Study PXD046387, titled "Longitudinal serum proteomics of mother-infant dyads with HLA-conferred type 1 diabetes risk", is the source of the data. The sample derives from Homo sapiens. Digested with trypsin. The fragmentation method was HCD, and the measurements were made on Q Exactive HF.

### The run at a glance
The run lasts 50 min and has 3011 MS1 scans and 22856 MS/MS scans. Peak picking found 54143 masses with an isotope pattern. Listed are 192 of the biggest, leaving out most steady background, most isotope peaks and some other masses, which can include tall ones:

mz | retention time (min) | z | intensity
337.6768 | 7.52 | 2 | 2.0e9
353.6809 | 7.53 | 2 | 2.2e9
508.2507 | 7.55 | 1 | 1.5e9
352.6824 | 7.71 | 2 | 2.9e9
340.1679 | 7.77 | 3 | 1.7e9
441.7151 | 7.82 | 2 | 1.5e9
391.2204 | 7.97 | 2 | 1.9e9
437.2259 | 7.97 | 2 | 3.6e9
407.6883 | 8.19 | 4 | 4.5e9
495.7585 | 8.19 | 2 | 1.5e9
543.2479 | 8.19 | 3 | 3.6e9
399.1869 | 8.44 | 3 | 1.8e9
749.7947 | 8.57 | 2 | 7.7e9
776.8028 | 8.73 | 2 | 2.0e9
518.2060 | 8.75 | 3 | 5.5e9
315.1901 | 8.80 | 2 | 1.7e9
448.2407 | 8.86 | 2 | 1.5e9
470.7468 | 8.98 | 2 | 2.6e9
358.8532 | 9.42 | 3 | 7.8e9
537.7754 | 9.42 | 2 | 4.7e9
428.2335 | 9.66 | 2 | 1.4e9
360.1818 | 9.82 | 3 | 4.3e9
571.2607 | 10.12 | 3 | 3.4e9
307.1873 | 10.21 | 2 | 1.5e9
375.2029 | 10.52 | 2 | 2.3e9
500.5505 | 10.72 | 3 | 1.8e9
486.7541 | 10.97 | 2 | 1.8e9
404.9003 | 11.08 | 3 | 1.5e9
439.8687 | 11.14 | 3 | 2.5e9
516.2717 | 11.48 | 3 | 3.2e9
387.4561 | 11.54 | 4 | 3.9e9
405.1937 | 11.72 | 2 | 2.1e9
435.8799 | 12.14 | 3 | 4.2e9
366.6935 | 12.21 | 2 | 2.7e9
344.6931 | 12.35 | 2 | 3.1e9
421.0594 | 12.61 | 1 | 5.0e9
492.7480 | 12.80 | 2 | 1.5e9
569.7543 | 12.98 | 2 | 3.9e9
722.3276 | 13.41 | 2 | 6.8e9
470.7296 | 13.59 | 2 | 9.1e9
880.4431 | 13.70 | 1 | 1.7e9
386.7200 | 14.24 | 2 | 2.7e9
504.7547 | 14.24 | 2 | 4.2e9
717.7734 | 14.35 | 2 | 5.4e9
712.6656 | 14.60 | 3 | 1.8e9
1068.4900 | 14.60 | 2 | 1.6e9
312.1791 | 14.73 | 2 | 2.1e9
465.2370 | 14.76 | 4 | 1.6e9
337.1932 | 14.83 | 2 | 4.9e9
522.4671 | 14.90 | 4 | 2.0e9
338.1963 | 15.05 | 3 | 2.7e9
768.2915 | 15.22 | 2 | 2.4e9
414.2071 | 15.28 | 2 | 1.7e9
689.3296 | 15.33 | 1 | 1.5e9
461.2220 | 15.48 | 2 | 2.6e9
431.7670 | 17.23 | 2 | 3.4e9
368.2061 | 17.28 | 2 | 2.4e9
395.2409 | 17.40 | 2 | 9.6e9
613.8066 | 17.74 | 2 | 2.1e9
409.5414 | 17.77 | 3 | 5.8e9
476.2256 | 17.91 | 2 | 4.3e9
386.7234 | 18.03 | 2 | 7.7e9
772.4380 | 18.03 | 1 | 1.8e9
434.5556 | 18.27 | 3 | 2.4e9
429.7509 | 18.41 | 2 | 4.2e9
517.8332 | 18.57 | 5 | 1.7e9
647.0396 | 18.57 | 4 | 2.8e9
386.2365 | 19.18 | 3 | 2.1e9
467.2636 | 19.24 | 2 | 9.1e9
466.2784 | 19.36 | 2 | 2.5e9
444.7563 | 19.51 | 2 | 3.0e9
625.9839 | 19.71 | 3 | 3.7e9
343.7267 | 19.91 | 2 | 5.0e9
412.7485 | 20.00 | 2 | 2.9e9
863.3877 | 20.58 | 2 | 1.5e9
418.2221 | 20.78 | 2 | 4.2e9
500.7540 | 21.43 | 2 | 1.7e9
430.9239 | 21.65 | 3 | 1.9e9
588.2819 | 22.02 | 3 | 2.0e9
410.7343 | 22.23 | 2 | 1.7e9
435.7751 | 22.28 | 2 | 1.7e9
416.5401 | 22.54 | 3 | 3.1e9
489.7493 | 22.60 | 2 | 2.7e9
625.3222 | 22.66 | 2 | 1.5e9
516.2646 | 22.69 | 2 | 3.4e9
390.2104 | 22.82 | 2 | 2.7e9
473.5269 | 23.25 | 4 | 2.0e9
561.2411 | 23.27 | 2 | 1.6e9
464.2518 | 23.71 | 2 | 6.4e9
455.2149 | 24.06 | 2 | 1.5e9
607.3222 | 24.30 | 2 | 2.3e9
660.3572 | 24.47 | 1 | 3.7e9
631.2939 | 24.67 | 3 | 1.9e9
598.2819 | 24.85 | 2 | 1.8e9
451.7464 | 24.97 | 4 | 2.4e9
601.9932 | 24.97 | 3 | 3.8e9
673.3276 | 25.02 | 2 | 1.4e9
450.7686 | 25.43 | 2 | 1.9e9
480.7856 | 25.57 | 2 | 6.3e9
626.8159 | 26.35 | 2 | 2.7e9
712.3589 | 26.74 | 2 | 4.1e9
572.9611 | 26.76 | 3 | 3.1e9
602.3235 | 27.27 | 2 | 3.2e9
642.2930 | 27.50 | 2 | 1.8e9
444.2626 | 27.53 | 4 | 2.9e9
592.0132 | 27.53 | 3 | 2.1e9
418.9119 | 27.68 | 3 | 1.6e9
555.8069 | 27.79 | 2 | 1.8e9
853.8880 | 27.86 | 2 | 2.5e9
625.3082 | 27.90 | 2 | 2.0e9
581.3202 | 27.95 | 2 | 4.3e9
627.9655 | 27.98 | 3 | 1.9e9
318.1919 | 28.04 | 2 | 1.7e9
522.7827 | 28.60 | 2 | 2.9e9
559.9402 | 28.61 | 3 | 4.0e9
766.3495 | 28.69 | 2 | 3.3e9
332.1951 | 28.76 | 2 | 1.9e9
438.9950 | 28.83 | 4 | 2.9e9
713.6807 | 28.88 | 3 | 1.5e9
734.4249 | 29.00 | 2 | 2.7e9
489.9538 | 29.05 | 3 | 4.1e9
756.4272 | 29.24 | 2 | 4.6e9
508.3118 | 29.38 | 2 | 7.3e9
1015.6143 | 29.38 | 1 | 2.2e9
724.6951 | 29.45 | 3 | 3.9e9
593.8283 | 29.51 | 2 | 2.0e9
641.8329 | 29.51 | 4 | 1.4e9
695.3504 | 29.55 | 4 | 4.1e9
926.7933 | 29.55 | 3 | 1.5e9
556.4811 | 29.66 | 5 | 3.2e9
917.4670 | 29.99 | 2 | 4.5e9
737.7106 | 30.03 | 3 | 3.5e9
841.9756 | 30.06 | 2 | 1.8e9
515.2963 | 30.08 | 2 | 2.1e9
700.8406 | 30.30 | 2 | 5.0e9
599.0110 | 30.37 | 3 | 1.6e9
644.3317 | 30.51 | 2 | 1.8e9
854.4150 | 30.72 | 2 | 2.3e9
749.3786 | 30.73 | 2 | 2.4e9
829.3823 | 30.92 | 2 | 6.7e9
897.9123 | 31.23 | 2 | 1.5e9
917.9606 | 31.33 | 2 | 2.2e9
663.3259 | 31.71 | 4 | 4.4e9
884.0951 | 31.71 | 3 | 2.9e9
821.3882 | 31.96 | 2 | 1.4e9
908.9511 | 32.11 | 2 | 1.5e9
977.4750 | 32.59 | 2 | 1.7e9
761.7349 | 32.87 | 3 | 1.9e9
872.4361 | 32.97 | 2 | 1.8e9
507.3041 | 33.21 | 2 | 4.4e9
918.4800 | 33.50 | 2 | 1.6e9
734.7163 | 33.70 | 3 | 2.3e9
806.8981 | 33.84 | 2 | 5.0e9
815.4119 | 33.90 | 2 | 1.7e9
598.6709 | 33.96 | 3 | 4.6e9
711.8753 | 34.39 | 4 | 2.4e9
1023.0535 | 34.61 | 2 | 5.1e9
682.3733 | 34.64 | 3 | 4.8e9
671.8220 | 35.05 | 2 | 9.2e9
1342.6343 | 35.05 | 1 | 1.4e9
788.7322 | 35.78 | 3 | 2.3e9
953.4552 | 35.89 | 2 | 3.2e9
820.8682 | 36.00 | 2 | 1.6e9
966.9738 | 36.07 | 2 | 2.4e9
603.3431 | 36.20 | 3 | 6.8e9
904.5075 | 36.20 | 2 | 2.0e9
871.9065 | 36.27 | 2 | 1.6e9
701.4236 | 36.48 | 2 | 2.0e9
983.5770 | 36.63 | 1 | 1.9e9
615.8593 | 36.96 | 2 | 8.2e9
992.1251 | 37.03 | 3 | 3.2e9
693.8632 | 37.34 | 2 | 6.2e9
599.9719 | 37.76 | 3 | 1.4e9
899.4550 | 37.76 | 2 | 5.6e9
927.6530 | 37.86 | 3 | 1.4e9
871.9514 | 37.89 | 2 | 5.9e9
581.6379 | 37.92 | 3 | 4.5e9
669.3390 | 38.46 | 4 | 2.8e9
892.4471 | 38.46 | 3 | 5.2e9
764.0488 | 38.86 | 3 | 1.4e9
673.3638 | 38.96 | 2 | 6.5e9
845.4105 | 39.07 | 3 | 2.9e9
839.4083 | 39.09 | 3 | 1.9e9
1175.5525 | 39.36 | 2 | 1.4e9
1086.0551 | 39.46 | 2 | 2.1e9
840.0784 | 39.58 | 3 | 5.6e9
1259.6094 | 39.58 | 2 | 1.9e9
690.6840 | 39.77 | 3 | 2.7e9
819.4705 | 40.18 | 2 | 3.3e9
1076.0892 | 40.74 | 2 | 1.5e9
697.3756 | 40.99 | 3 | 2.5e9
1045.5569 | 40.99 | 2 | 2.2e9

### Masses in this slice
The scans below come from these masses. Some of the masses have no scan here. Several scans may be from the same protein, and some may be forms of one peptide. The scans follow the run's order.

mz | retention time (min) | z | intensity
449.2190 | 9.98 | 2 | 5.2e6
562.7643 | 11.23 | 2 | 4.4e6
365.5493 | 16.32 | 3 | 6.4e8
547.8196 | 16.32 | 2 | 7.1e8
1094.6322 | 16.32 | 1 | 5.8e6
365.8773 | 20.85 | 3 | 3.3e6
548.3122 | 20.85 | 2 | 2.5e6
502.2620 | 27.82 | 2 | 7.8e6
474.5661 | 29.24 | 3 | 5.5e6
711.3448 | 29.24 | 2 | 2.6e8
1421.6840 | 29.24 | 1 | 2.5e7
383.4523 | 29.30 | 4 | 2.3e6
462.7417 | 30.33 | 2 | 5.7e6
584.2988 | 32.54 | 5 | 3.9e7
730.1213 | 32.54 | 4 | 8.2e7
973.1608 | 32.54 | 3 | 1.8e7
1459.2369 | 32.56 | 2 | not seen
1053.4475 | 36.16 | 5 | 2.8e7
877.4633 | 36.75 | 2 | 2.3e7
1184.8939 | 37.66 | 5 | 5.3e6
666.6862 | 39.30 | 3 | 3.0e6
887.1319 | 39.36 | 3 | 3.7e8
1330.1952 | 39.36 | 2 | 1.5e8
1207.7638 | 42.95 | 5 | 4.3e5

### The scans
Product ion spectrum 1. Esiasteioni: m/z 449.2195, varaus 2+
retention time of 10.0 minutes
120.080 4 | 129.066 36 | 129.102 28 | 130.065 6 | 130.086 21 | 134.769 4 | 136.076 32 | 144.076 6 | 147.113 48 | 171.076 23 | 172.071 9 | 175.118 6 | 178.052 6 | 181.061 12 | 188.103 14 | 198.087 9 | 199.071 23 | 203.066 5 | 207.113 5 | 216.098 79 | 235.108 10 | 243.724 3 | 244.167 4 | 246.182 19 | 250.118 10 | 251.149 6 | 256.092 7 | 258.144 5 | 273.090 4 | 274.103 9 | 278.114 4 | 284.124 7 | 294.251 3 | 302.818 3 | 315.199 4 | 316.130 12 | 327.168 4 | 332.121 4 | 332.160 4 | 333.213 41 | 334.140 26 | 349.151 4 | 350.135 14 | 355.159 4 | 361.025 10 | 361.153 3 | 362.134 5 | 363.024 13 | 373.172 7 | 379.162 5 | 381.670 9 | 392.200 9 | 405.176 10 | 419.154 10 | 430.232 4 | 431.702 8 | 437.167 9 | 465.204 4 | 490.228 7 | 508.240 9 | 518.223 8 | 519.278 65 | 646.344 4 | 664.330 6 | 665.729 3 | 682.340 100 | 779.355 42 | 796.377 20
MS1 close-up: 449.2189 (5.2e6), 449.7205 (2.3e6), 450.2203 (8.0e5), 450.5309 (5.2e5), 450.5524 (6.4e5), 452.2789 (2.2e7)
Suggested sequence: TNYADSVK (99%)
Protein: Immunoglobulin heavy variable 3-11 (IGHV3-11, P01762)
Peak annotations:
| m/z | ion |
|---|---|
| 682.340 | y6 |
| 216.098 | b2 |
| 519.278 | y5 |
| 147.113 | y1 |
| 779.355 | y7-NH3 |
| 333.213 | y3 |
| 136.076 | imm Y |
| 129.102 | y1-H2O |
| 199.071 | b2-NH3 |
| 130.086 | y1-NH3 |
| 796.377 | y7 |
| 246.182 | y2 |
| 188.103 | a2 |
| 350.135 | int. YAD |
| 250.118 | int. NY-CO |
| 235.108 | int. YA |
| 274.103 | int. ADS |
| 437.167 | int. YADS |
| 198.087 | b2-H2O |
| 256.092 | int. ADS-H2O |
| 373.172 | int. ADSV |
| 664.330 | y6-H2O |
| 207.113 | int. YA-CO |
| 362.134 | b3-NH3 |
| 203.066 | int. DS |
| 379.162 | b3 |
| 278.114 | int. NY |
| 349.151 | int. NYA |
| 315.199 | y3-H2O |
| 430.232 | y4-H2O |
| 361.153 | b3-H2O |

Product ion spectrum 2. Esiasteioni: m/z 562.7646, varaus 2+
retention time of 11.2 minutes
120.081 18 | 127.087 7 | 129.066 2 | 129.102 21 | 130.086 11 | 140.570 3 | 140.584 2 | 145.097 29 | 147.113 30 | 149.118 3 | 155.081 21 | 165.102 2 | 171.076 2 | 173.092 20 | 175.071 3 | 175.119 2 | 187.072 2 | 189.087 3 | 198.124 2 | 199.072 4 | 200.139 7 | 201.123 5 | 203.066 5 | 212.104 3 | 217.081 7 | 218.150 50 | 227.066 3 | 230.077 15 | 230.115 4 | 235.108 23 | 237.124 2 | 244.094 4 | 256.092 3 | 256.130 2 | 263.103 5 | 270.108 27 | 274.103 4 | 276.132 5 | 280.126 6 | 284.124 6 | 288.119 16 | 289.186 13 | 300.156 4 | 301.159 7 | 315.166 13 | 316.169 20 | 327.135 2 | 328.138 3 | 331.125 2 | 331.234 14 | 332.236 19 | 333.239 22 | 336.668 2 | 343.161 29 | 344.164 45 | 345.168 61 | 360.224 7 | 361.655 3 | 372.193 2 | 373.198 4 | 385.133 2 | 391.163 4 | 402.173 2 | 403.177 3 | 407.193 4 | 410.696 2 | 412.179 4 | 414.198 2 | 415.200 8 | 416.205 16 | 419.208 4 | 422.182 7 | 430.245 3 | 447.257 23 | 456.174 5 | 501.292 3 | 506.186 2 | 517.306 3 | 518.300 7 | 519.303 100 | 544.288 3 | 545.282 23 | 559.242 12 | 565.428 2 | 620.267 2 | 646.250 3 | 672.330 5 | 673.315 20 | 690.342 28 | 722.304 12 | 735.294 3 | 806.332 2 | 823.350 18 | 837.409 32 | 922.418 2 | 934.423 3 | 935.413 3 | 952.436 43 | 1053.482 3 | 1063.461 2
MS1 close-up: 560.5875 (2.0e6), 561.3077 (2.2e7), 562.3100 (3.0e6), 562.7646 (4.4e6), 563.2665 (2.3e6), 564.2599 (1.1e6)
Suggested sequence: ATDFQDSAAAK (99%)
Protein: Alpha-1-antichymotrypsin (SERPINA3, P01011)
Peak annotations:
| m/z | ion |
|---|---|
| 218.150 | y2 |
| 952.436 | y9 |
| 837.409 | y8 |
| 147.113 | y1 |
| 145.097 | a2 |
| 690.342 | y7 |
| 270.108 | b3-H2O |
| 447.257 | y5 |
| 155.081 | b2-H2O |
| 129.102 | y1-H2O |
| 173.092 | b2 |
| 673.315 | y7-NH3 |
| 120.081 | imm F |
| 288.119 | b3 |
| 289.186 | y3 |
| 130.086 | y1-NH3 |
| 200.139 | y2-H2O |
| 360.224 | y4 |
| 201.123 | y2-NH3 |
| 672.330 | y7-H2O |
| 391.163 | int. DFQ |
| 419.208 | y8++ |
| 230.115 | int. SAA |
| 274.103 | int. DSA |
| 935.413 | y9-NH3 |
| 934.423 | y9-H2O |
| 1053.482 | y10 |
| 212.104 | int. SAA-H2O |
| 256.092 | int. DSA-H2O |
| 410.696 | y8-NH3++ |
| 336.668 | y7-H2O++ |
| 331.125 | int. QDS |
| 506.186 | int. DFQD |

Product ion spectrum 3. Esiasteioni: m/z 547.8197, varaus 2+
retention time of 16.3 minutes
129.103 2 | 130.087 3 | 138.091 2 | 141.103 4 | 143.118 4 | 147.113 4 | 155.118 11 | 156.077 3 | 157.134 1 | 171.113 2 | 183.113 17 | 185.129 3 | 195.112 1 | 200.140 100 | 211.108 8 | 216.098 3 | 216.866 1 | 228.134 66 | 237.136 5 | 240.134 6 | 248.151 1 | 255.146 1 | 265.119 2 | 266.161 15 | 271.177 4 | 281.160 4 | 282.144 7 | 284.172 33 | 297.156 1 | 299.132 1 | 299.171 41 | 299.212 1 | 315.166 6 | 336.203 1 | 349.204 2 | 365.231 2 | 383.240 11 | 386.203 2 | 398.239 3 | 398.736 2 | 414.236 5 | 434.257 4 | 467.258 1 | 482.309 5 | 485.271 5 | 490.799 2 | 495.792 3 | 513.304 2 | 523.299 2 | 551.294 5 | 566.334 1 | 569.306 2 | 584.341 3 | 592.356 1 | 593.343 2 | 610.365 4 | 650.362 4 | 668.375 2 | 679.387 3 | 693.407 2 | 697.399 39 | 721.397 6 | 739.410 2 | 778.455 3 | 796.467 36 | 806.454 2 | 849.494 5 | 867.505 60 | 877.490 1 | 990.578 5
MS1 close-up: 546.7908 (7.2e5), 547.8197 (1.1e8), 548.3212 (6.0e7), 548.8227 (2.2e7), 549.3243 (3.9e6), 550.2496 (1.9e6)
Suggested sequence: NLAVSQVVHK (99%)
Protein: Alpha-1-antichymotrypsin (SERPINA3, P01011)
Peak annotations:
| m/z | ion |
|---|---|
| 200.140 | a2 |
| 228.134 | b2 |
| 867.505 | y8 |
| 299.171 | b3 |
| 697.399 | y6 |
| 796.467 | y7 |
| 284.172 | y2 |
| 266.161 | y2-H2O |
| 383.240 | y3 |
| 211.108 | b2-NH3 |
| 282.144 | b3-NH3 |
| 315.166 | int. VSQ |
| 414.236 | int. VSQV |
| 485.271 | b5 |
| 482.309 | y4 |
| 237.136 | int. VH |
| 849.494 | y8-H2O |
| 147.113 | y1 |
| 610.365 | y5 |
| 271.177 | a3 |
| 143.118 | int. AV-CO |
| 434.257 | y8++ |
| 281.160 | b3-H2O |
| 778.455 | y7-H2O |
| 216.098 | int. SQ |
| 185.129 | int. LA |
| 679.387 | y6-H2O |
| 398.239 | b4 |
| 130.087 | y1-NH3 |
| 129.103 | y1-H2O |
| 171.113 | int. AV |
| 593.343 | y5-NH3 |
| 365.231 | y3-H2O |
| 398.736 | y7++ |
| 386.203 | int. AVSQ |
| 490.799 | y9++ |
| 349.204 | y6++ |
| 157.134 | int. LA-CO |
| 297.156 | int. VSQ-H2O |
| 467.258 | b5-H2O |
| 336.203 | int. VVH |

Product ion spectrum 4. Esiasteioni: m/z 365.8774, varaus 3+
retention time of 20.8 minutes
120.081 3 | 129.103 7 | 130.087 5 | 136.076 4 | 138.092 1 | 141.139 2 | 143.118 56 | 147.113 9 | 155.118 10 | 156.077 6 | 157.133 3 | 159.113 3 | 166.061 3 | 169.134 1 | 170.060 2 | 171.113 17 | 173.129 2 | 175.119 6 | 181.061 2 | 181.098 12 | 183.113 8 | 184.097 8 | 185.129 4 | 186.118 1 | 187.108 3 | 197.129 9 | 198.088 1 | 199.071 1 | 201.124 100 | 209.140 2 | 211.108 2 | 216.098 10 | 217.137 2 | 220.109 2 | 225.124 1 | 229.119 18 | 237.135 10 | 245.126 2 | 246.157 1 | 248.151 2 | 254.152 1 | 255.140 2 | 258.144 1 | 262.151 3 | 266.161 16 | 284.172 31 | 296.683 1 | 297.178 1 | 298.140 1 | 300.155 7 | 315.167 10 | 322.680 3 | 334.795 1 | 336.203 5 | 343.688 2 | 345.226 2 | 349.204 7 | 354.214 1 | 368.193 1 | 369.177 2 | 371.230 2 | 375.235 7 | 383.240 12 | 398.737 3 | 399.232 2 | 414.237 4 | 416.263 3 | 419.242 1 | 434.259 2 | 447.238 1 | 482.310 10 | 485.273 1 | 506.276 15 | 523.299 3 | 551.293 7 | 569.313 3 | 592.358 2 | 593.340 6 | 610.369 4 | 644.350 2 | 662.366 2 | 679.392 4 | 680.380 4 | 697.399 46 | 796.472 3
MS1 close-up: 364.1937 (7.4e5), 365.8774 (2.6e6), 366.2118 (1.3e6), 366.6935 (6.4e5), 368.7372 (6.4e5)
Compared with scan 3, the neutral mass is about 0.99 Da heavier. The peaks in common include scan 3's y3, y4, y5, y6, y6++, y7, y7++ and y8++. Moved by the same mass: that scan's b2 to 229.119, b3 to 300.155.
Suggested sequence: N[Deamidated]LAVSQVVHK (98%)
Protein: Alpha-1-antichymotrypsin (SERPINA3, P01011)
Peak annotations:
| m/z | ion |
|---|---|
| 201.124 | a2 |
| 143.118 | int. AV-CO |
| 697.399 | y6 |
| 284.172 | y2 |
| 229.119 | b2 |
| 171.113 | int. AV |
| 266.161 | y2-H2O |
| 383.240 | y3 |
| 482.310 | y4 |
| 216.098 | int. SQ |
| 237.135 | int. VH |
| 315.167 | int. VSQ |
| 147.113 | y1 |
| 300.155 | b3 |
| 349.204 | y6++ |
| 129.103 | y1-H2O |
| 593.340 | y5-NH3 |
| 130.087 | y1-NH3 |
| 336.203 | int. VVH |
| 679.392 | y6-H2O |
| 610.369 | y5 |
| 680.380 | y6-NH3 |
| 414.237 | int. VSQV |
| 185.129 | int. LA |
| 157.133 | int. LA-CO |
| 398.737 | y7++ |
| 187.108 | int. VS |
| 796.472 | y7 |
| 159.113 | int. VS-CO |
| 434.259 | y8++ |
| 371.230 | int. LAVS |
| 211.108 | b2-H2O |
| 209.140 | int. VH-CO |
| 258.144 | int. AVS |
| 297.178 | y5-NH3++ |
| 198.088 | int. SQ-H2O |

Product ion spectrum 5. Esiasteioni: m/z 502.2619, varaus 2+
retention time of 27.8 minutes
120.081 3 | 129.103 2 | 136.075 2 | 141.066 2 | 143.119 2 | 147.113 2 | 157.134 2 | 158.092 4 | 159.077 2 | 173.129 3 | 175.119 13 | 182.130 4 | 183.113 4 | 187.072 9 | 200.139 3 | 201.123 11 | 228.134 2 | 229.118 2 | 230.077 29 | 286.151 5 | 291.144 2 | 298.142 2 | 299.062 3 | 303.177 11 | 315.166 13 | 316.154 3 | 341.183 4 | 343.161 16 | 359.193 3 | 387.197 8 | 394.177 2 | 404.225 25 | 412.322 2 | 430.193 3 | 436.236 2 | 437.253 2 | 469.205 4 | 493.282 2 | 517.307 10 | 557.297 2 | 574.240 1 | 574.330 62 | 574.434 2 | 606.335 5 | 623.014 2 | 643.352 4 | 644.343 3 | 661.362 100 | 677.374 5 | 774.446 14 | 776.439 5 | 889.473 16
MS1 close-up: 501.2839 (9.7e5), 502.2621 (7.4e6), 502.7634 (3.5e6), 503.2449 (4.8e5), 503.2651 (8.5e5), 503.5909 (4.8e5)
Suggested sequence: [Carbamyl]-ADLSGITGAR (90%)
Protein: Alpha-1-antichymotrypsin (SERPINA3, P01011)
Peak annotations:
| m/z | ion |
|---|---|
| 661.362 | y7 |
| 574.330 | y6 |
| 230.077 | b2 |
| 404.225 | y4 |
| 343.161 | b3 |
| 889.473 | y9 |
| 774.446 | y8 |
| 175.119 | y1 |
| 315.166 | a3 |
| 201.123 | int. LS |
| 303.177 | y3 |
| 517.307 | y5 |
| 387.197 | y4-NH3 |
| 286.151 | y3-NH3 |
| 469.205 | b5-H2O |
| 643.352 | y7-H2O |
| 183.113 | int. LS-H2O |
| 158.092 | y1-NH3 |
| 173.129 | int. LS-CO |
| 430.193 | b4 |
| 359.193 | int. SGIT |
| 141.066 | int. TG-H2O |
| 436.236 | y9-H2O++ |
| 159.077 | int. TG |
| 229.118 | int. DL |

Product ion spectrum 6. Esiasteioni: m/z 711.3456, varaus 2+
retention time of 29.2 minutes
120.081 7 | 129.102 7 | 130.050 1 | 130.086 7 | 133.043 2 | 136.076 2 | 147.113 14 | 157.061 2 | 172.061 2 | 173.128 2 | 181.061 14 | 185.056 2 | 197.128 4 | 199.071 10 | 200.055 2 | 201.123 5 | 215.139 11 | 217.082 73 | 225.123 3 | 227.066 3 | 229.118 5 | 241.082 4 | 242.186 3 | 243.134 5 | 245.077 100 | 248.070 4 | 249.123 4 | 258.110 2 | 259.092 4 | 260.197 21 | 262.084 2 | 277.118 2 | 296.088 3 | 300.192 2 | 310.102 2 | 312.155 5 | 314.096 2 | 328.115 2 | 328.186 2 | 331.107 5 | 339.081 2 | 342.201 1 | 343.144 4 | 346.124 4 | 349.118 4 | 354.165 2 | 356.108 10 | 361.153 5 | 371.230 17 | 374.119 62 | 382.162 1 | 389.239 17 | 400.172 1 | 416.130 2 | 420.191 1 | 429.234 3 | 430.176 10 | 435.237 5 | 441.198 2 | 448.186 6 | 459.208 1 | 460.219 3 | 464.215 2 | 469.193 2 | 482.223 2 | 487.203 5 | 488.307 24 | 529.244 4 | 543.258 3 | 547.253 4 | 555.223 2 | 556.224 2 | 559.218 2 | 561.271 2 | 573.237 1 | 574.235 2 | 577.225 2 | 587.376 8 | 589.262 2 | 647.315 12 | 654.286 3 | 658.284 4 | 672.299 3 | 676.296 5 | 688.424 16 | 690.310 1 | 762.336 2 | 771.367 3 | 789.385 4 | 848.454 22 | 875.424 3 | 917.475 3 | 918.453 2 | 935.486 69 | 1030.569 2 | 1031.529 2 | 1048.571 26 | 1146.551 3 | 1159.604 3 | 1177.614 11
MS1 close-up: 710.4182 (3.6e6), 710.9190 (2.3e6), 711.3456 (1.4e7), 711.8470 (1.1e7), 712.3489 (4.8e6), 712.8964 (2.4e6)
Suggested sequence: DEELSC[Carbamidomethyl]TVVELK (99%)
Protein: Alpha-1-antichymotrypsin (SERPINA3, P01011)
Peak annotations:
| m/z | ion |
|---|---|
| 245.077 | b2 |
| 217.082 | a2 |
| 935.486 | y8 |
| 374.119 | b3 |
| 1048.571 | y9 |
| 488.307 | y4 |
| 848.454 | y7 |
| 260.197 | y2 |
| 371.230 | y3-H2O |
| 389.239 | y3 |
| 688.424 | y6 |
| 147.113 | y1 |
| 1177.614 | y10 |
| 215.139 | int. EL-CO |
| 356.108 | b3-H2O |
| 587.376 | y5 |
| 130.086 | y1-NH3 |
| 129.102 | y1-H2O |
| 448.186 | int. SC[Carbamidomethyl]TV |
| 487.203 | b4 |
| 331.107 | int. SC[Carbamidomethyl]T-H2O |
| 201.123 | int. LS |
| 229.118 | int. VE |
| 243.134 | int. EL |
| 361.153 | int. LSC[Carbamidomethyl] |
| 259.092 | int. EE |
| 343.144 | int. LSC[Carbamidomethyl]-H2O |
| 349.118 | int. SC[Carbamidomethyl]T |
| 346.124 | a3 |
| 248.070 | int. SC[Carbamidomethyl] |
| 241.082 | int. EE-H2O |
| 429.234 | int. TVVE |
| 227.066 | b2-H2O |
| 225.123 | int. EL-H2O |
| 1159.604 | y10-H2O |
| 242.186 | y2-H2O |
| 460.219 | int. C[Carbamidomethyl]TVV |
| 917.475 | y8-H2O |
| 328.186 | int. VVE |
| 133.043 | imm C(cam) |
| 574.235 | b5 |
| 556.224 | b5-H2O |
| 469.193 | b4-H2O |
| 1030.569 | y9-H2O |
| 918.453 | y8-NH3 |
| 173.128 | int. LS-CO |
| 262.084 | int. C[Carbamidomethyl]T |
| 300.192 | int. TVV |
| 342.201 | int. VEL |
| 459.208 | a4 |
Further peaks fit a co-eluting peptide: FEDGVLDPDYPR, charge 2, m/z 711.83; its peaks: b2 277.118, y3 435.237, y5 647.315, y6 762.336, y7 875.424

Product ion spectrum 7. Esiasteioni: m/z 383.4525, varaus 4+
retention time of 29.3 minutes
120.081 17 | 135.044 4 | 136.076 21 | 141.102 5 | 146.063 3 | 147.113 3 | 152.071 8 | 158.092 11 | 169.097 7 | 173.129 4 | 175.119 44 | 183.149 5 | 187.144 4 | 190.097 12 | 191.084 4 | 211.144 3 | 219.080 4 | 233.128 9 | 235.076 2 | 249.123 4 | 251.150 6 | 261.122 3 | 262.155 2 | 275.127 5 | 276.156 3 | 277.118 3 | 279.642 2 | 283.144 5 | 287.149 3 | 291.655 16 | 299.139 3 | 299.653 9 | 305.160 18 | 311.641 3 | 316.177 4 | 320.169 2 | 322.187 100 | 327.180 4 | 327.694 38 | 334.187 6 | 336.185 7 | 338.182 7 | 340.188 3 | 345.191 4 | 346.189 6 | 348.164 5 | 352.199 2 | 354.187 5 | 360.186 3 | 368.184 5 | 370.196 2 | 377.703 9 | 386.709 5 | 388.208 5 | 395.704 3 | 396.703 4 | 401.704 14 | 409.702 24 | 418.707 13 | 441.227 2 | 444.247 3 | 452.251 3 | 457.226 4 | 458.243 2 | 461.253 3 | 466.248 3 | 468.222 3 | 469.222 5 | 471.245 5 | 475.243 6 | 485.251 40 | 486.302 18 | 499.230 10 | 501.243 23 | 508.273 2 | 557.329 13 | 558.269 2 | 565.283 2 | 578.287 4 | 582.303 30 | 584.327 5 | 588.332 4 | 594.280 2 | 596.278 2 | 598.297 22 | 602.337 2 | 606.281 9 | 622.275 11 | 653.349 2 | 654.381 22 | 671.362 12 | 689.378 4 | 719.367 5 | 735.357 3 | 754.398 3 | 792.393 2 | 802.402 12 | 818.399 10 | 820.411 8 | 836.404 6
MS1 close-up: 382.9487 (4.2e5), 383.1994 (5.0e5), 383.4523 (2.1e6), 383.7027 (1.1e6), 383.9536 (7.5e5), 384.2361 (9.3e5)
Suggested sequence: MSLHH[Oxidation]LTIPYFR (60%); or M[Oxidation]SLHHLTIPYFR (30%); or MSLH[Oxidation]HLTIPYFR (10%)
Protein: Alpha-1-antichymotrypsin (SERPINA3, P01011)
Peak annotations under the best match:
| m/z | ion |
|---|---|
| 322.187 | y2 |
| 175.119 | y1 |
| 485.251 | y3 |
| 582.303 | y4 |
| 409.702 | b7-H2O++ |
| 136.076 | imm Y |
| 305.160 | y2-NH3 |
| 120.081 | imm F |
| 291.655 | y4++ |
| 418.707 | b7++ |
| 158.092 | y1-NH3 |
| 622.275 | b5 |
| 818.399 | b7-H2O |
| 233.128 | int. PY-CO |
| 338.182 | int. SLH |
| 251.150 | int. LH |
| 836.404 | b7 |
| 368.184 | b6++ |
| 283.144 | y4-NH3++ |
| 469.222 | b4 |
| 183.149 | int. IP-CO |
| 191.084 | a2 |
| 219.080 | b2 |
| 211.144 | int. IP |
| 311.641 | b5++ |
| 261.122 | int. PY |
| 735.357 | b6 |
| 468.222 | y3-NH3 |
| 466.248 | b8-H2O++ |
| 320.169 | int. SLH-H2O |
| 594.280 | a5 |
| 441.227 | a4 |

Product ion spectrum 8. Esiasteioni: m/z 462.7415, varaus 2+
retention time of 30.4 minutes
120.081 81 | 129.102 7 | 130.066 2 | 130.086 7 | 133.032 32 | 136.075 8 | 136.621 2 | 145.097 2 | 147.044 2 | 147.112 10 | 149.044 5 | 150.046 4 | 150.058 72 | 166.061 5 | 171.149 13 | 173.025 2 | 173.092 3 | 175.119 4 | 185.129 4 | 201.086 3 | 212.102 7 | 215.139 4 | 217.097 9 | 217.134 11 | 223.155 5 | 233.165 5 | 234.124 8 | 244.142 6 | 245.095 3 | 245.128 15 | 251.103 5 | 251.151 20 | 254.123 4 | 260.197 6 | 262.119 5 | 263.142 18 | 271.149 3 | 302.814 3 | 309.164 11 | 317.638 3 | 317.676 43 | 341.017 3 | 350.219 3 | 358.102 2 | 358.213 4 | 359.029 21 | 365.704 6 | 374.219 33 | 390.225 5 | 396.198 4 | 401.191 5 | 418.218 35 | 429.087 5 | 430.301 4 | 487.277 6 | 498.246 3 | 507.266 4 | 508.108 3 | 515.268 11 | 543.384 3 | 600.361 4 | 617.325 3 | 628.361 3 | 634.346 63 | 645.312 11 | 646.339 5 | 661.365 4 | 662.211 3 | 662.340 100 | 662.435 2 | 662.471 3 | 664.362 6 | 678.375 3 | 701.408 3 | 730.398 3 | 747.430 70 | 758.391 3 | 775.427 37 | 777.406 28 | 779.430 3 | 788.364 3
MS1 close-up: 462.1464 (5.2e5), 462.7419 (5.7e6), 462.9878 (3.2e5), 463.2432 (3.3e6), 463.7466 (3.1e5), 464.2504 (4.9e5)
Suggested sequence: FNRPFLM (99%)
Protein: Alpha-1-antichymotrypsin (SERPINA3, P01011) (or a close relative)
Peak annotations:
| m/z | ion |
|---|---|
| 662.340 | b5 |
| 120.081 | imm F |
| 150.058 | y1 |
| 747.430 | a6 |
| 634.346 | a5 |
| 775.427 | b6 |
| 418.218 | b3 |
| 777.406 | y6 |
| 263.142 | y2 |
| 245.128 | int. PF |
| 217.134 | int. PF-CO |
| 645.312 | b5-NH3 |
| 515.268 | b4 |
| 234.124 | a2 |
| 487.277 | a4 |
| 646.339 | y5-NH3 |
| 262.119 | b2 |
| 390.225 | a3 |
| 401.191 | b3-NH3 |
| 507.266 | y4 |
| 358.213 | int. PFL |
| 245.095 | b2-NH3 |
| 498.246 | b4-NH3 |
| 758.391 | b6-NH3 |
| 271.149 | int. NR |

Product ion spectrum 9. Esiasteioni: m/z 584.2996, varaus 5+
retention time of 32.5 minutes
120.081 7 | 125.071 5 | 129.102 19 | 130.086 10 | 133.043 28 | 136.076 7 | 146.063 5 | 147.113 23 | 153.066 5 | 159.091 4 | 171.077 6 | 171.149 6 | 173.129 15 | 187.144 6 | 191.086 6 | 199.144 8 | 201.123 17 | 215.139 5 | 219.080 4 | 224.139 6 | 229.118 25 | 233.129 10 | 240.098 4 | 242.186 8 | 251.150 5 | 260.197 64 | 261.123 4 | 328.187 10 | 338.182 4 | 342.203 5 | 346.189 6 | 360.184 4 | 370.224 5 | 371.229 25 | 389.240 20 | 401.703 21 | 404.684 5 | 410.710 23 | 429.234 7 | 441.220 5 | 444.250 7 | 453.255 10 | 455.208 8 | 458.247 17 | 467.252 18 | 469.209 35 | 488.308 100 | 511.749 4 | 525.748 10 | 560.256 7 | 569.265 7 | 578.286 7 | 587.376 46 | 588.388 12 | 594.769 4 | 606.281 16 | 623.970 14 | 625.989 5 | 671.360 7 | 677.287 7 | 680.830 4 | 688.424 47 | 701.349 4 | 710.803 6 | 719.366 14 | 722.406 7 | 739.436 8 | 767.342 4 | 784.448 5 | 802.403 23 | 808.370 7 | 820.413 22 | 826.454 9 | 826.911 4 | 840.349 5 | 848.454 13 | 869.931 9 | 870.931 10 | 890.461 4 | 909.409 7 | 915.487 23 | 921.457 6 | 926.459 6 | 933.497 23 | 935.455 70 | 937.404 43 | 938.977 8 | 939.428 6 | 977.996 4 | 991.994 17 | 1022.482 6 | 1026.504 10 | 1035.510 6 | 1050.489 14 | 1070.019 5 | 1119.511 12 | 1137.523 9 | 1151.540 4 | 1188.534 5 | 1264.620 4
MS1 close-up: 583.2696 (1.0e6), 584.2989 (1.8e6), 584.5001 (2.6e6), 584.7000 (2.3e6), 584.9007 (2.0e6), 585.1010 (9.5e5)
Compared with scan 6, the neutral mass is about 1495.78 Da heavier. The peaks in common include scan 6's y1, y2, y3, y4, y5, y6 and y7.
Suggested sequence: MSLHHLTIPYFRDEELSC[Carbamidomethyl]TVVELK (99%)
Protein: Alpha-1-antichymotrypsin (SERPINA3, P01011)
Peak annotations:
| m/z | ion |
|---|---|
| 488.308 | y4 |
| 935.455 | b15++ |
| 260.197 | y2 |
| 688.424 | y6 |
| 587.376 | y5 |
| 133.043 | imm C(cam) |
| 371.229 | y3-H2O |
| 229.118 | int. VE |
| 410.710 | b7++ |
| 802.403 | b7-H2O |
| 933.497 | b8 |
| 915.487 | b8-H2O |
| 147.113 | y1 |
| 820.413 | b7 |
| 401.703 | b7-H2O++ |
| 389.240 | y3 |
| 129.102 | y1-H2O |
| 467.252 | b8++ |
| 991.994 | b16++ |
| 458.247 | b8-H2O++ |
| 201.123 | int. SL |
| 606.281 | b5 |
| 173.129 | int. SL-CO |
| 719.366 | b6 |
| 623.970 | b15+++ |
| 848.454 | y7 |
| 1026.504 | b17-H2O++ |
| 130.086 | y1-NH3 |
| 328.187 | int. VVE |
| 870.931 | b14++ |
| 233.129 | int. PY-CO |
| 199.144 | int. VV |
| 242.186 | y2-H2O |
| 120.081 | imm F |
| 429.234 | int. TVVE |
| 136.076 | imm Y |
| 578.286 | a5 |
| 171.149 | int. VV-CO |
| 187.144 | int. LT-CO |
| 191.086 | a2 |
| 1035.510 | b17++ |
| 215.139 | int. LT |
| 251.150 | int. LH |
| 342.203 | int. VEL |
| 219.080 | b2 |
| 360.184 | b6++ |
| 261.123 | int. PY |
| 701.349 | b6-H2O |
| 338.182 | int. SLH |

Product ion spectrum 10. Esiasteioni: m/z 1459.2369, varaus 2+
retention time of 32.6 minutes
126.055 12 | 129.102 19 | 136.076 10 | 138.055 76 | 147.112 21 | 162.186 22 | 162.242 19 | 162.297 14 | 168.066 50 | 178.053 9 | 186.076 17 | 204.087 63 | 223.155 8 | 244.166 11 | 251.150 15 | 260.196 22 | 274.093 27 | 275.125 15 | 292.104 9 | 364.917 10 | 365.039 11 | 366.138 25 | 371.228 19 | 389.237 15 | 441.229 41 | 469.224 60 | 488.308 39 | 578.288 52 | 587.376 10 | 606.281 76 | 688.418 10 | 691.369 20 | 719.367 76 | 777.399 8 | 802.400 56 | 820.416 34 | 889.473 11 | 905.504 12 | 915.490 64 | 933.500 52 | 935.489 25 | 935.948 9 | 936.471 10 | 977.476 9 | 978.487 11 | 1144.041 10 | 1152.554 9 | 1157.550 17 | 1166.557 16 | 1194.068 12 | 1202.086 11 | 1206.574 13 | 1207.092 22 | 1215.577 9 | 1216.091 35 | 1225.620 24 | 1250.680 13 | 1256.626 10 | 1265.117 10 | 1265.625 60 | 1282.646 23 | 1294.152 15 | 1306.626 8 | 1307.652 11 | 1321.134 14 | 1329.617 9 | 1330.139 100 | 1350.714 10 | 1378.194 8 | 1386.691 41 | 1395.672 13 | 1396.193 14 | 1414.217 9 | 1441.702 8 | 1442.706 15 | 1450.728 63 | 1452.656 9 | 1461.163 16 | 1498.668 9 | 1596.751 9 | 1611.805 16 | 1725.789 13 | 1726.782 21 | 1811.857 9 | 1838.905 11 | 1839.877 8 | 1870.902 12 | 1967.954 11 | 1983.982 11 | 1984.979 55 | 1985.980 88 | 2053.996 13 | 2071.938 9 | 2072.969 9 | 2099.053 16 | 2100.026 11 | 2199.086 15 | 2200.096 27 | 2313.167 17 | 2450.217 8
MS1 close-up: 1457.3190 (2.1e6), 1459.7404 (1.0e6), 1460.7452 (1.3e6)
Same neutral mass as scan 9, in a different charge state and at about the same time. Shared peaks include scan 9's b7, b8, y1, y2, y3, y4, y5 and y6.
Suggested sequence: MSLHHLTIPYFRDEELSC[Carbamidomethyl]TVVELK (99%)
Protein: Alpha-1-antichymotrypsin (SERPINA3, P01011)
Peak annotations:
| m/z | ion |
|---|---|
| 1985.980 | y16 iso1 |
| 719.367 | b6 |
| 606.281 | b5 |
| 915.490 | b8-H2O |
| 1450.728 | precursor-NH3++ |
| 469.224 | b4 |
| 802.400 | b7-H2O |
| 1984.979 | y16 |
| 578.288 | a5 |
| 933.500 | b8 |
| 441.229 | a4 |
| 488.308 | y4 |
| 820.416 | b7 |
| 2200.096 | y18 iso1 |
| 935.489 | y8 |
| 260.196 | y2 |
| 147.112 | y1 |
| 691.369 | a6 |
| 371.228 | y3-H2O |
| 129.102 | y1-H2O |
| 1157.550 | b19-NH3++ |
| 1611.805 | b13 |
| 2199.086 | y18 |
| 389.237 | y3 |
| 1321.134 | b22-NH3++ |
| 1206.574 | b20-H2O++ |
| 1870.902 | y15-NH3 |
| 905.504 | a8 |
| 1967.954 | y16-NH3 |
| 587.376 | y5 |
| 688.418 | y6 |
| 1265.117 | b21++ |
| 136.076 | imm Y |
| 935.948 | y15-NH3++ |
| 1215.577 | b20++ |
| 1329.617 | b22++ |

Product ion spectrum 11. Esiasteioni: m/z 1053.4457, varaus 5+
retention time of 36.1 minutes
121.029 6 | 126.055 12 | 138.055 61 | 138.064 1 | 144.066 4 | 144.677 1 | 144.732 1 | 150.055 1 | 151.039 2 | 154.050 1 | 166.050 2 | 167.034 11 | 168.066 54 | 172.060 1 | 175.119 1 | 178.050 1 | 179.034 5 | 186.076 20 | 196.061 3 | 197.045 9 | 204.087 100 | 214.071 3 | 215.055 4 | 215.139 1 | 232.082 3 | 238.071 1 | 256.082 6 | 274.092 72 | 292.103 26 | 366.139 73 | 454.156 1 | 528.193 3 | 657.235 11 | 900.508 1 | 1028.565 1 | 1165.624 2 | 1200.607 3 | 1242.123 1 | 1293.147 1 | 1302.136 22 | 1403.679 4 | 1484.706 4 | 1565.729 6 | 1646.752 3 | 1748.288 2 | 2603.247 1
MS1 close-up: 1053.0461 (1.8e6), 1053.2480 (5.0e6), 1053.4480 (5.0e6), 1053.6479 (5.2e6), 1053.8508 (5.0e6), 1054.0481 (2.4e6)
Suggested sequence: FN[Glycan:HexNAc5Hex6NeuAc3]LTETSEAEIHQSFQHLLR at M+2 (90%)
Protein: Alpha-1-antichymotrypsin (SERPINA3, P01011)
Peak annotations:
| m/z | ion |
|---|---|
| 204.087 | oxonium HexNAc |
| 366.139 | oxonium HexHexNAc |
| 274.092 | oxonium NeuAc-H2O |
| 138.055 | oxonium HexNAc fragment |
| 168.066 | oxonium HexNAc-2H2O |
| 292.103 | oxonium NeuAc |
| 1302.136 | Y1++ |
| 186.076 | oxonium HexNAc-H2O |
| 657.235 | oxonium HexHexNAcNeuAc |
| 1565.729 | Y4++ |
| 1403.679 | Y2++ |
| 1484.706 | Y3++ |
| 144.066 | oxonium HexNAc fragment |
| 528.193 | oxonium Hex2HexNAc |
| 1646.752 | Y5++ |
| 1200.607 | Y0++ |
| 1165.624 | y9 |
| 900.508 | y7 |
| 1028.565 | y8 |
| 175.119 | y1 |
| 2603.247 | Y1 |
| 215.139 | int. LT |

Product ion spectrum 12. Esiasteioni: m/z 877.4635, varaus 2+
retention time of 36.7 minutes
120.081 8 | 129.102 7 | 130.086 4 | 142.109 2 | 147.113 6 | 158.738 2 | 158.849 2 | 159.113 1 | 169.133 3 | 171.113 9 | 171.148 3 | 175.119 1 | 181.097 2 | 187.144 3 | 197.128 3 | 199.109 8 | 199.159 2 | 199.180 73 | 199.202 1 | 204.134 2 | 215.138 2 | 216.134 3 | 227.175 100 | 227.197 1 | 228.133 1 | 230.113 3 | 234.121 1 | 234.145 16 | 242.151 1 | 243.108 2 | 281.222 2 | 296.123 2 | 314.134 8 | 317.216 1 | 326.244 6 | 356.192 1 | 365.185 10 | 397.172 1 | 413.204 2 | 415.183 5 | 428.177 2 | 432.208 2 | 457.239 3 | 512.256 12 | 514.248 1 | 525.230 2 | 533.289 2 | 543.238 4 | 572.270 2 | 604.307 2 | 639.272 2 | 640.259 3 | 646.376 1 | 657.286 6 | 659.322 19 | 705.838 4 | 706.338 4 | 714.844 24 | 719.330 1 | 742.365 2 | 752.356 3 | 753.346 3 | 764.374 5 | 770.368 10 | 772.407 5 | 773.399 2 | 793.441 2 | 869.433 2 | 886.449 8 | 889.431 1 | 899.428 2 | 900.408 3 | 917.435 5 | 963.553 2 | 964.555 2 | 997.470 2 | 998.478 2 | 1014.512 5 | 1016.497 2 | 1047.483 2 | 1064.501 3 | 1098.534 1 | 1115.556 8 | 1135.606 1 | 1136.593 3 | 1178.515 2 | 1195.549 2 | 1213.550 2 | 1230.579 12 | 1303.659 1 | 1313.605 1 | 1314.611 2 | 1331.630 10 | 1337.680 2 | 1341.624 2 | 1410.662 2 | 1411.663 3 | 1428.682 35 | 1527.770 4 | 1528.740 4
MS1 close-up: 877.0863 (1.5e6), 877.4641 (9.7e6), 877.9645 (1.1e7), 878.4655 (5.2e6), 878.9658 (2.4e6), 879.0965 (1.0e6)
Suggested sequence: IIVPTDTQNIFFMSK (99%)
Protein: Alpha-1-antichymotrypsin (SERPINA3, P01011)
Peak annotations:
| m/z | ion |
|---|---|
| 227.175 | b2 |
| 199.180 | a2 |
| 1428.682 | y12 |
| 714.844 | y12++ |
| 659.322 | y5 |
| 234.145 | y2 |
| 1230.579 | y10 |
| 512.256 | y4 |
| 365.185 | y3 |
| 1331.630 | y11 |
| 171.113 | int. PT-CO |
| 120.081 | imm F |
| 314.134 | int. PTD |
| 886.449 | y7 |
| 199.109 | int. PT |
| 1115.556 | y9 |
| 129.102 | y1-H2O |
| 657.286 | int. PTDTQN |
| 147.113 | y1 |
| 326.244 | b3 |
| 772.407 | y6 |
| 764.374 | y13++ |
| 1014.512 | y8 |
| 415.183 | int. PTDT |
| 706.338 | y12-NH3++ |
| 543.238 | int. PTDTQ |
| 705.838 | y12-H2O++ |
| 130.086 | y1-NH3 |
| 197.128 | int. VP |
| 169.133 | int. VP-CO |
| 216.134 | y2-H2O |
| 457.239 | int. TQNI |
| 1411.663 | y12-NH3 |
| 230.113 | int. TQ |
| 296.123 | int. PTD-H2O |
| 181.097 | int. PT-H2O |
| 413.204 | int. VPTD |
| 243.108 | int. QN |
| 1410.662 | y12-H2O |
| 1213.550 | y10-NH3 |
| 1314.611 | y11-NH3 |
| 228.133 | int. NI |
| 1098.534 | y9-NH3 |
| 356.192 | int. QNI |

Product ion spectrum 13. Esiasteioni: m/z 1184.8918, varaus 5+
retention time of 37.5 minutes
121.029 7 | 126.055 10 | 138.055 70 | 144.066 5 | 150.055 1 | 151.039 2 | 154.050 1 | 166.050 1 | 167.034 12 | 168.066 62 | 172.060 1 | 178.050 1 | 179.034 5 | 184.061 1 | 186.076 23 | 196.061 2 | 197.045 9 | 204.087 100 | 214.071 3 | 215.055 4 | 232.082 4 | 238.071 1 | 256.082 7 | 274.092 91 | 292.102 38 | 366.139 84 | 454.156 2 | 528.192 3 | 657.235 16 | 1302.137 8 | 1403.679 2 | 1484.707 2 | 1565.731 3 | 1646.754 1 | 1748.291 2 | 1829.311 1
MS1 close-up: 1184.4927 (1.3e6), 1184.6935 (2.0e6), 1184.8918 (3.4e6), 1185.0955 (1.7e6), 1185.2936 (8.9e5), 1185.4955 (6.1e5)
Suggested sequence: none found

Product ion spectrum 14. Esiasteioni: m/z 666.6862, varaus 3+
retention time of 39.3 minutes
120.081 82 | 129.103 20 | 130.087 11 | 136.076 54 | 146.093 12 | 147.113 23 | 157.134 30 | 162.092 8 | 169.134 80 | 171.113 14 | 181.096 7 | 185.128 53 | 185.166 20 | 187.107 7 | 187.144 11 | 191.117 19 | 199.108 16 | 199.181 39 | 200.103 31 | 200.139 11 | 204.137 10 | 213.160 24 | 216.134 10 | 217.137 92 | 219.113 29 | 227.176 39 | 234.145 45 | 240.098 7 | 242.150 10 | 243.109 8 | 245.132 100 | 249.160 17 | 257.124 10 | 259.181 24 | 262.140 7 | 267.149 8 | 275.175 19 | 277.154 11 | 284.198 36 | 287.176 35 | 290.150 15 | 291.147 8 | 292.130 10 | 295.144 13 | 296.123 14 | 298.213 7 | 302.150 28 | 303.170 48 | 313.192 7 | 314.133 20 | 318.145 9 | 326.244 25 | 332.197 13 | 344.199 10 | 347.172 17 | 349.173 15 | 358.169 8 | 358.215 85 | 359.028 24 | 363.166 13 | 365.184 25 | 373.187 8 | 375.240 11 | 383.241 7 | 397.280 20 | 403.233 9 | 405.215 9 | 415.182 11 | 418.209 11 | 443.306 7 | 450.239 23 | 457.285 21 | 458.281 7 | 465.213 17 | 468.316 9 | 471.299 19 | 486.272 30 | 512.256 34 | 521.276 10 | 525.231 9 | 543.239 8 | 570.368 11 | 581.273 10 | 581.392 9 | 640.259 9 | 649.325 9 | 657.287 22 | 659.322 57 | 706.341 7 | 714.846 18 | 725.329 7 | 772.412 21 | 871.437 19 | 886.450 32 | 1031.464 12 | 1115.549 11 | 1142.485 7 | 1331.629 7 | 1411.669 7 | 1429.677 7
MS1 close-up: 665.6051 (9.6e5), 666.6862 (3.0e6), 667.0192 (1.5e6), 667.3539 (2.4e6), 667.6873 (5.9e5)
Relative to scan 12, this peptide measures about 244.12 Da heavier. Recurring here: that scan's y3, y4, y5, y6, y7, y9, y11 and y12++. Moved by the same mass: that scan's b2 to 471.299 (b4 here), b3 to 570.368 (b5 here).
Suggested sequence: LMIIVPTDTQNIFFMSK (99%)
Protein: Alpha-1-antichymotrypsin (SERPINA3, P01011)
Peak annotations:
| m/z | ion |
|---|---|
| 245.132 | b2 |
| 217.137 | a2 |
| 358.215 | b3 |
| 120.081 | imm F |
| 659.322 | y5 |
| 234.145 | y2 |
| 512.256 | y4 |
| 886.450 | y7 |
| 365.184 | y3 |
| 326.244 | int. IIV |
| 147.113 | y1 |
| 657.287 | int. PTDTQN |
| 457.285 | int. MIIV |
| 772.412 | y6 |
| 129.103 | y1-H2O |
| 314.133 | int. PTD |
| 471.299 | b4 |
| 714.846 | y12++ |
| 347.172 | y3-H2O |
| 296.123 | int. PTD-H2O |
| 570.368 | b5 |
| 1115.549 | y9 |
| 415.182 | int. PTDT |
| 130.087 | y1-NH3 |
| 216.134 | y2-H2O |
| 543.239 | int. PTDTQ |
| 1331.629 | y11 |
| 443.306 | a4 |
| 1411.669 | y12-NH3 |

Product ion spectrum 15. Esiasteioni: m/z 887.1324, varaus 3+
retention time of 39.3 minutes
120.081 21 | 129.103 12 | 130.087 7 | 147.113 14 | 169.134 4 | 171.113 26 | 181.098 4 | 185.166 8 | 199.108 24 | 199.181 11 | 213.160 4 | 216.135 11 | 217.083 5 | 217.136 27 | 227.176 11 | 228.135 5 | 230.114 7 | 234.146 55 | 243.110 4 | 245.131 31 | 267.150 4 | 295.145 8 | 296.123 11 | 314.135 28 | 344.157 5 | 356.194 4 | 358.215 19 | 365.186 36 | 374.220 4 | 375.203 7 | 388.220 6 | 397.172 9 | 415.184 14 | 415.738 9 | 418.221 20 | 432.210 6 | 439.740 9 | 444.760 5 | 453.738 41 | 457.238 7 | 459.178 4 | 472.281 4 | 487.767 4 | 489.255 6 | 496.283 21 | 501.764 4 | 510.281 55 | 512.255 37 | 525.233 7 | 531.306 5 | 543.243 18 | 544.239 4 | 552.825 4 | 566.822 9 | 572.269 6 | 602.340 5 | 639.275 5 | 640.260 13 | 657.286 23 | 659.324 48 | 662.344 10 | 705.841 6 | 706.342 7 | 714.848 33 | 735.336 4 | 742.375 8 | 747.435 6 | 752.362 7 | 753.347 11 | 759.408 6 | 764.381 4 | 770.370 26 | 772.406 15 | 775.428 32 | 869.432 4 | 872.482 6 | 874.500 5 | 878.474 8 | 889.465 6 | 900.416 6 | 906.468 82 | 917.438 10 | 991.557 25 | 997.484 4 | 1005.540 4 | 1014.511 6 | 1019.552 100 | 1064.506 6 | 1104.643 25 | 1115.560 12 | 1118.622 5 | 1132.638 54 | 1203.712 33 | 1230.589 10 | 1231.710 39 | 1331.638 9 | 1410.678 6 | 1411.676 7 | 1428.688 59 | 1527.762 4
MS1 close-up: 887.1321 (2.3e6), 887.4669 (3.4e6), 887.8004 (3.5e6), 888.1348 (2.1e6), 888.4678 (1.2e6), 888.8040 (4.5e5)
Relative to scan 14, this peptide measures about 661.34 Da heavier. Shared peaks include scan 14's y2, y3, y4, y5, y6, y9, y11 and y12++. Shifted by that mass: that scan's b2 to 906.468 (b7 here), b3 to 1019.552 (b8 here), b4 to 1132.638 (b9 here), b5 to 1231.710 (b10 here).
Suggested sequence: FNRPFLMIIVPTDTQNIFFMSK (99%)
Protein: Alpha-1-antichymotrypsin (SERPINA3, P01011)
Peak annotations:
| m/z | ion |
|---|---|
| 1019.552 | b8 |
| 906.468 | b7 |
| 1428.688 | y12 |
| 510.281 | b8++ |
| 234.146 | y2 |
| 1132.638 | b9 |
| 659.324 | y5 |
| 453.738 | b7++ |
| 1231.710 | b10 |
| 512.255 | y4 |
| 365.186 | y3 |
| 714.848 | y12++ |
| 1203.712 | a10 |
| 775.428 | b6 |
| 245.131 | int. PF |
| 314.135 | int. PTD |
| 217.136 | int. PF-CO |
| 171.113 | int. PT-CO |
| 1104.643 | a9 |
| 991.557 | a8 |
| 199.108 | int. PT |
| 657.286 | int. PTDTQN |
| 120.081 | imm F |
| 418.221 | b3 |
| 358.215 | int. PFL |
| 543.243 | int. PTDTQ |
| 772.406 | y6 |
| 415.184 | int. PTDT |
| 147.113 | y1 |
| 129.103 | y1-H2O |
| 1115.560 | y9 |
| 227.176 | int. II |
| 296.123 | int. PTD-H2O |
| 199.181 | int. II-CO |
| 216.135 | y2-H2O |
| 1230.589 | y10 |
| 662.344 | b5 |
| 566.822 | b9++ |
| 1331.638 | y11 |
| 185.166 | int. IV-CO |
| 878.474 | b15-H2O++ |
| 295.145 | int. FF |
| 706.342 | y12-H2O++ iso1 |
| 130.087 | y1-NH3 |
| 1411.676 | y12-H2O iso1 |
| 375.203 | int. NIF |
| 230.114 | int. TQ |
| 489.255 | int. PFLM |
| 705.841 | y12-H2O++ |
| 1410.678 | y12-H2O |
| 1014.511 | y8 |
| 747.435 | a6 |
| 388.220 | b6++ |
| 344.157 | int. TQN |
| 602.340 | int. PFLMI |
| 217.083 | int. TD |
| 228.135 | int. NI |
| 764.381 | y13++ |
| 356.194 | int. QNI |
| 1527.762 | y13 |
| 267.150 | int. FF-CO |
| 243.110 | int. QN |
| 501.764 | b8-NH3++ |
| 181.098 | int. PT-H2O |
| 997.484 | y8-NH3 |
| 869.432 | y7-NH3 |
| 213.160 | int. IV |

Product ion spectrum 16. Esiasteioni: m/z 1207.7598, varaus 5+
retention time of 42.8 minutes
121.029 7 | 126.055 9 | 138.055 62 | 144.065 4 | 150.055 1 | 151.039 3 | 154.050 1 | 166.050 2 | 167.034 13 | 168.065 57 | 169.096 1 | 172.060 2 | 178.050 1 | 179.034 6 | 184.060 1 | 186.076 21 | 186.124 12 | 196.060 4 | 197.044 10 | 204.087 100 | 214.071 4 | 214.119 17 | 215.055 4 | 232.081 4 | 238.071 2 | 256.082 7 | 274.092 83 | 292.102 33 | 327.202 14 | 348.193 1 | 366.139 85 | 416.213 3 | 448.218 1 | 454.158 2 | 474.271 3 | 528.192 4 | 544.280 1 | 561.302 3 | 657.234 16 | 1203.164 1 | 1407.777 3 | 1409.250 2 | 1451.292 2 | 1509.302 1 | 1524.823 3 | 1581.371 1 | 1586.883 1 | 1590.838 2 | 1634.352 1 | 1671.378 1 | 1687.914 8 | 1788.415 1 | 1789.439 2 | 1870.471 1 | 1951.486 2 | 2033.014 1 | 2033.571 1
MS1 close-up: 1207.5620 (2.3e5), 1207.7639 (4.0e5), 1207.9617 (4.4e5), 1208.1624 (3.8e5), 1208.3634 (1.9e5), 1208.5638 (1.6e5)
Suggested sequence: not identified

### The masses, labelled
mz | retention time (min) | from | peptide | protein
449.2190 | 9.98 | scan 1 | TNYADSVK | IGHV3-11
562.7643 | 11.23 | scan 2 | ATDFQDSAAAK | SERPINA3
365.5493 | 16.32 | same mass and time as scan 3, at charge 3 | NLAVSQVVHK | SERPINA3
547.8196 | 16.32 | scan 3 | NLAVSQVVHK | SERPINA3
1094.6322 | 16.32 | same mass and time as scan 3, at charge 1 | NLAVSQVVHK | SERPINA3
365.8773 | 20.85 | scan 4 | N[Deamidated]LAVSQVVHK | SERPINA3
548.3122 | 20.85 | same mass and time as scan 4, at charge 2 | N[Deamidated]LAVSQVVHK | SERPINA3
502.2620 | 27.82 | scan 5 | [Carbamyl]-ADLSGITGAR | SERPINA3
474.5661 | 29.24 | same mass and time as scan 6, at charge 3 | DEELSC[Carbamidomethyl]TVVELK | SERPINA3
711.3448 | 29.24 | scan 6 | DEELSC[Carbamidomethyl]TVVELK | SERPINA3
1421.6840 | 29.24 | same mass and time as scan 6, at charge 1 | DEELSC[Carbamidomethyl]TVVELK | SERPINA3
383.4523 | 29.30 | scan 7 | MSLHH[Oxidation]LTIPYFR (site uncertain) | SERPINA3
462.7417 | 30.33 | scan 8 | FNRPFLM | SERPINA3 (or a close relative)
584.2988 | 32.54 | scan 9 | MSLHHLTIPYFRDEELSC[Carbamidomethyl]TVVELK | SERPINA3
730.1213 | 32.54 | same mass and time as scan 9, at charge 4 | MSLHHLTIPYFRDEELSC[Carbamidomethyl]TVVELK | SERPINA3
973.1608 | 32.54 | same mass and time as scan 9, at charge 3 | MSLHHLTIPYFRDEELSC[Carbamidomethyl]TVVELK | SERPINA3
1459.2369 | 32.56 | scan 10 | MSLHHLTIPYFRDEELSC[Carbamidomethyl]TVVELK | SERPINA3
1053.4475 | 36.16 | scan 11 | FN[Glycan:HexNAc5Hex6NeuAc3]LTETSEAEIHQSFQHLLR at M+2 | SERPINA3
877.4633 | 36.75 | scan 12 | IIVPTDTQNIFFMSK | SERPINA3
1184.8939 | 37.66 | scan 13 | unassigned | -
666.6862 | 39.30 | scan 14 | LMIIVPTDTQNIFFMSK | SERPINA3
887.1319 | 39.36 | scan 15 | FNRPFLMIIVPTDTQNIFFMSK | SERPINA3
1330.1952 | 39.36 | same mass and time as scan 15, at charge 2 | FNRPFLMIIVPTDTQNIFFMSK | SERPINA3
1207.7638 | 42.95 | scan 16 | unassigned | -

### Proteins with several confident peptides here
- Scans 2, 3, 4, 5, 6, 7, 8, 9, 10, 11, 12, 14 and 15: 11 peptides of Alpha-1-antichymotrypsin (SERPINA3, P01011). These scans cover residues 105-124, 167-177, 244-267, 341-360 and 395-416 of its 423 residues. 1 of the peptides could also come from a close relative.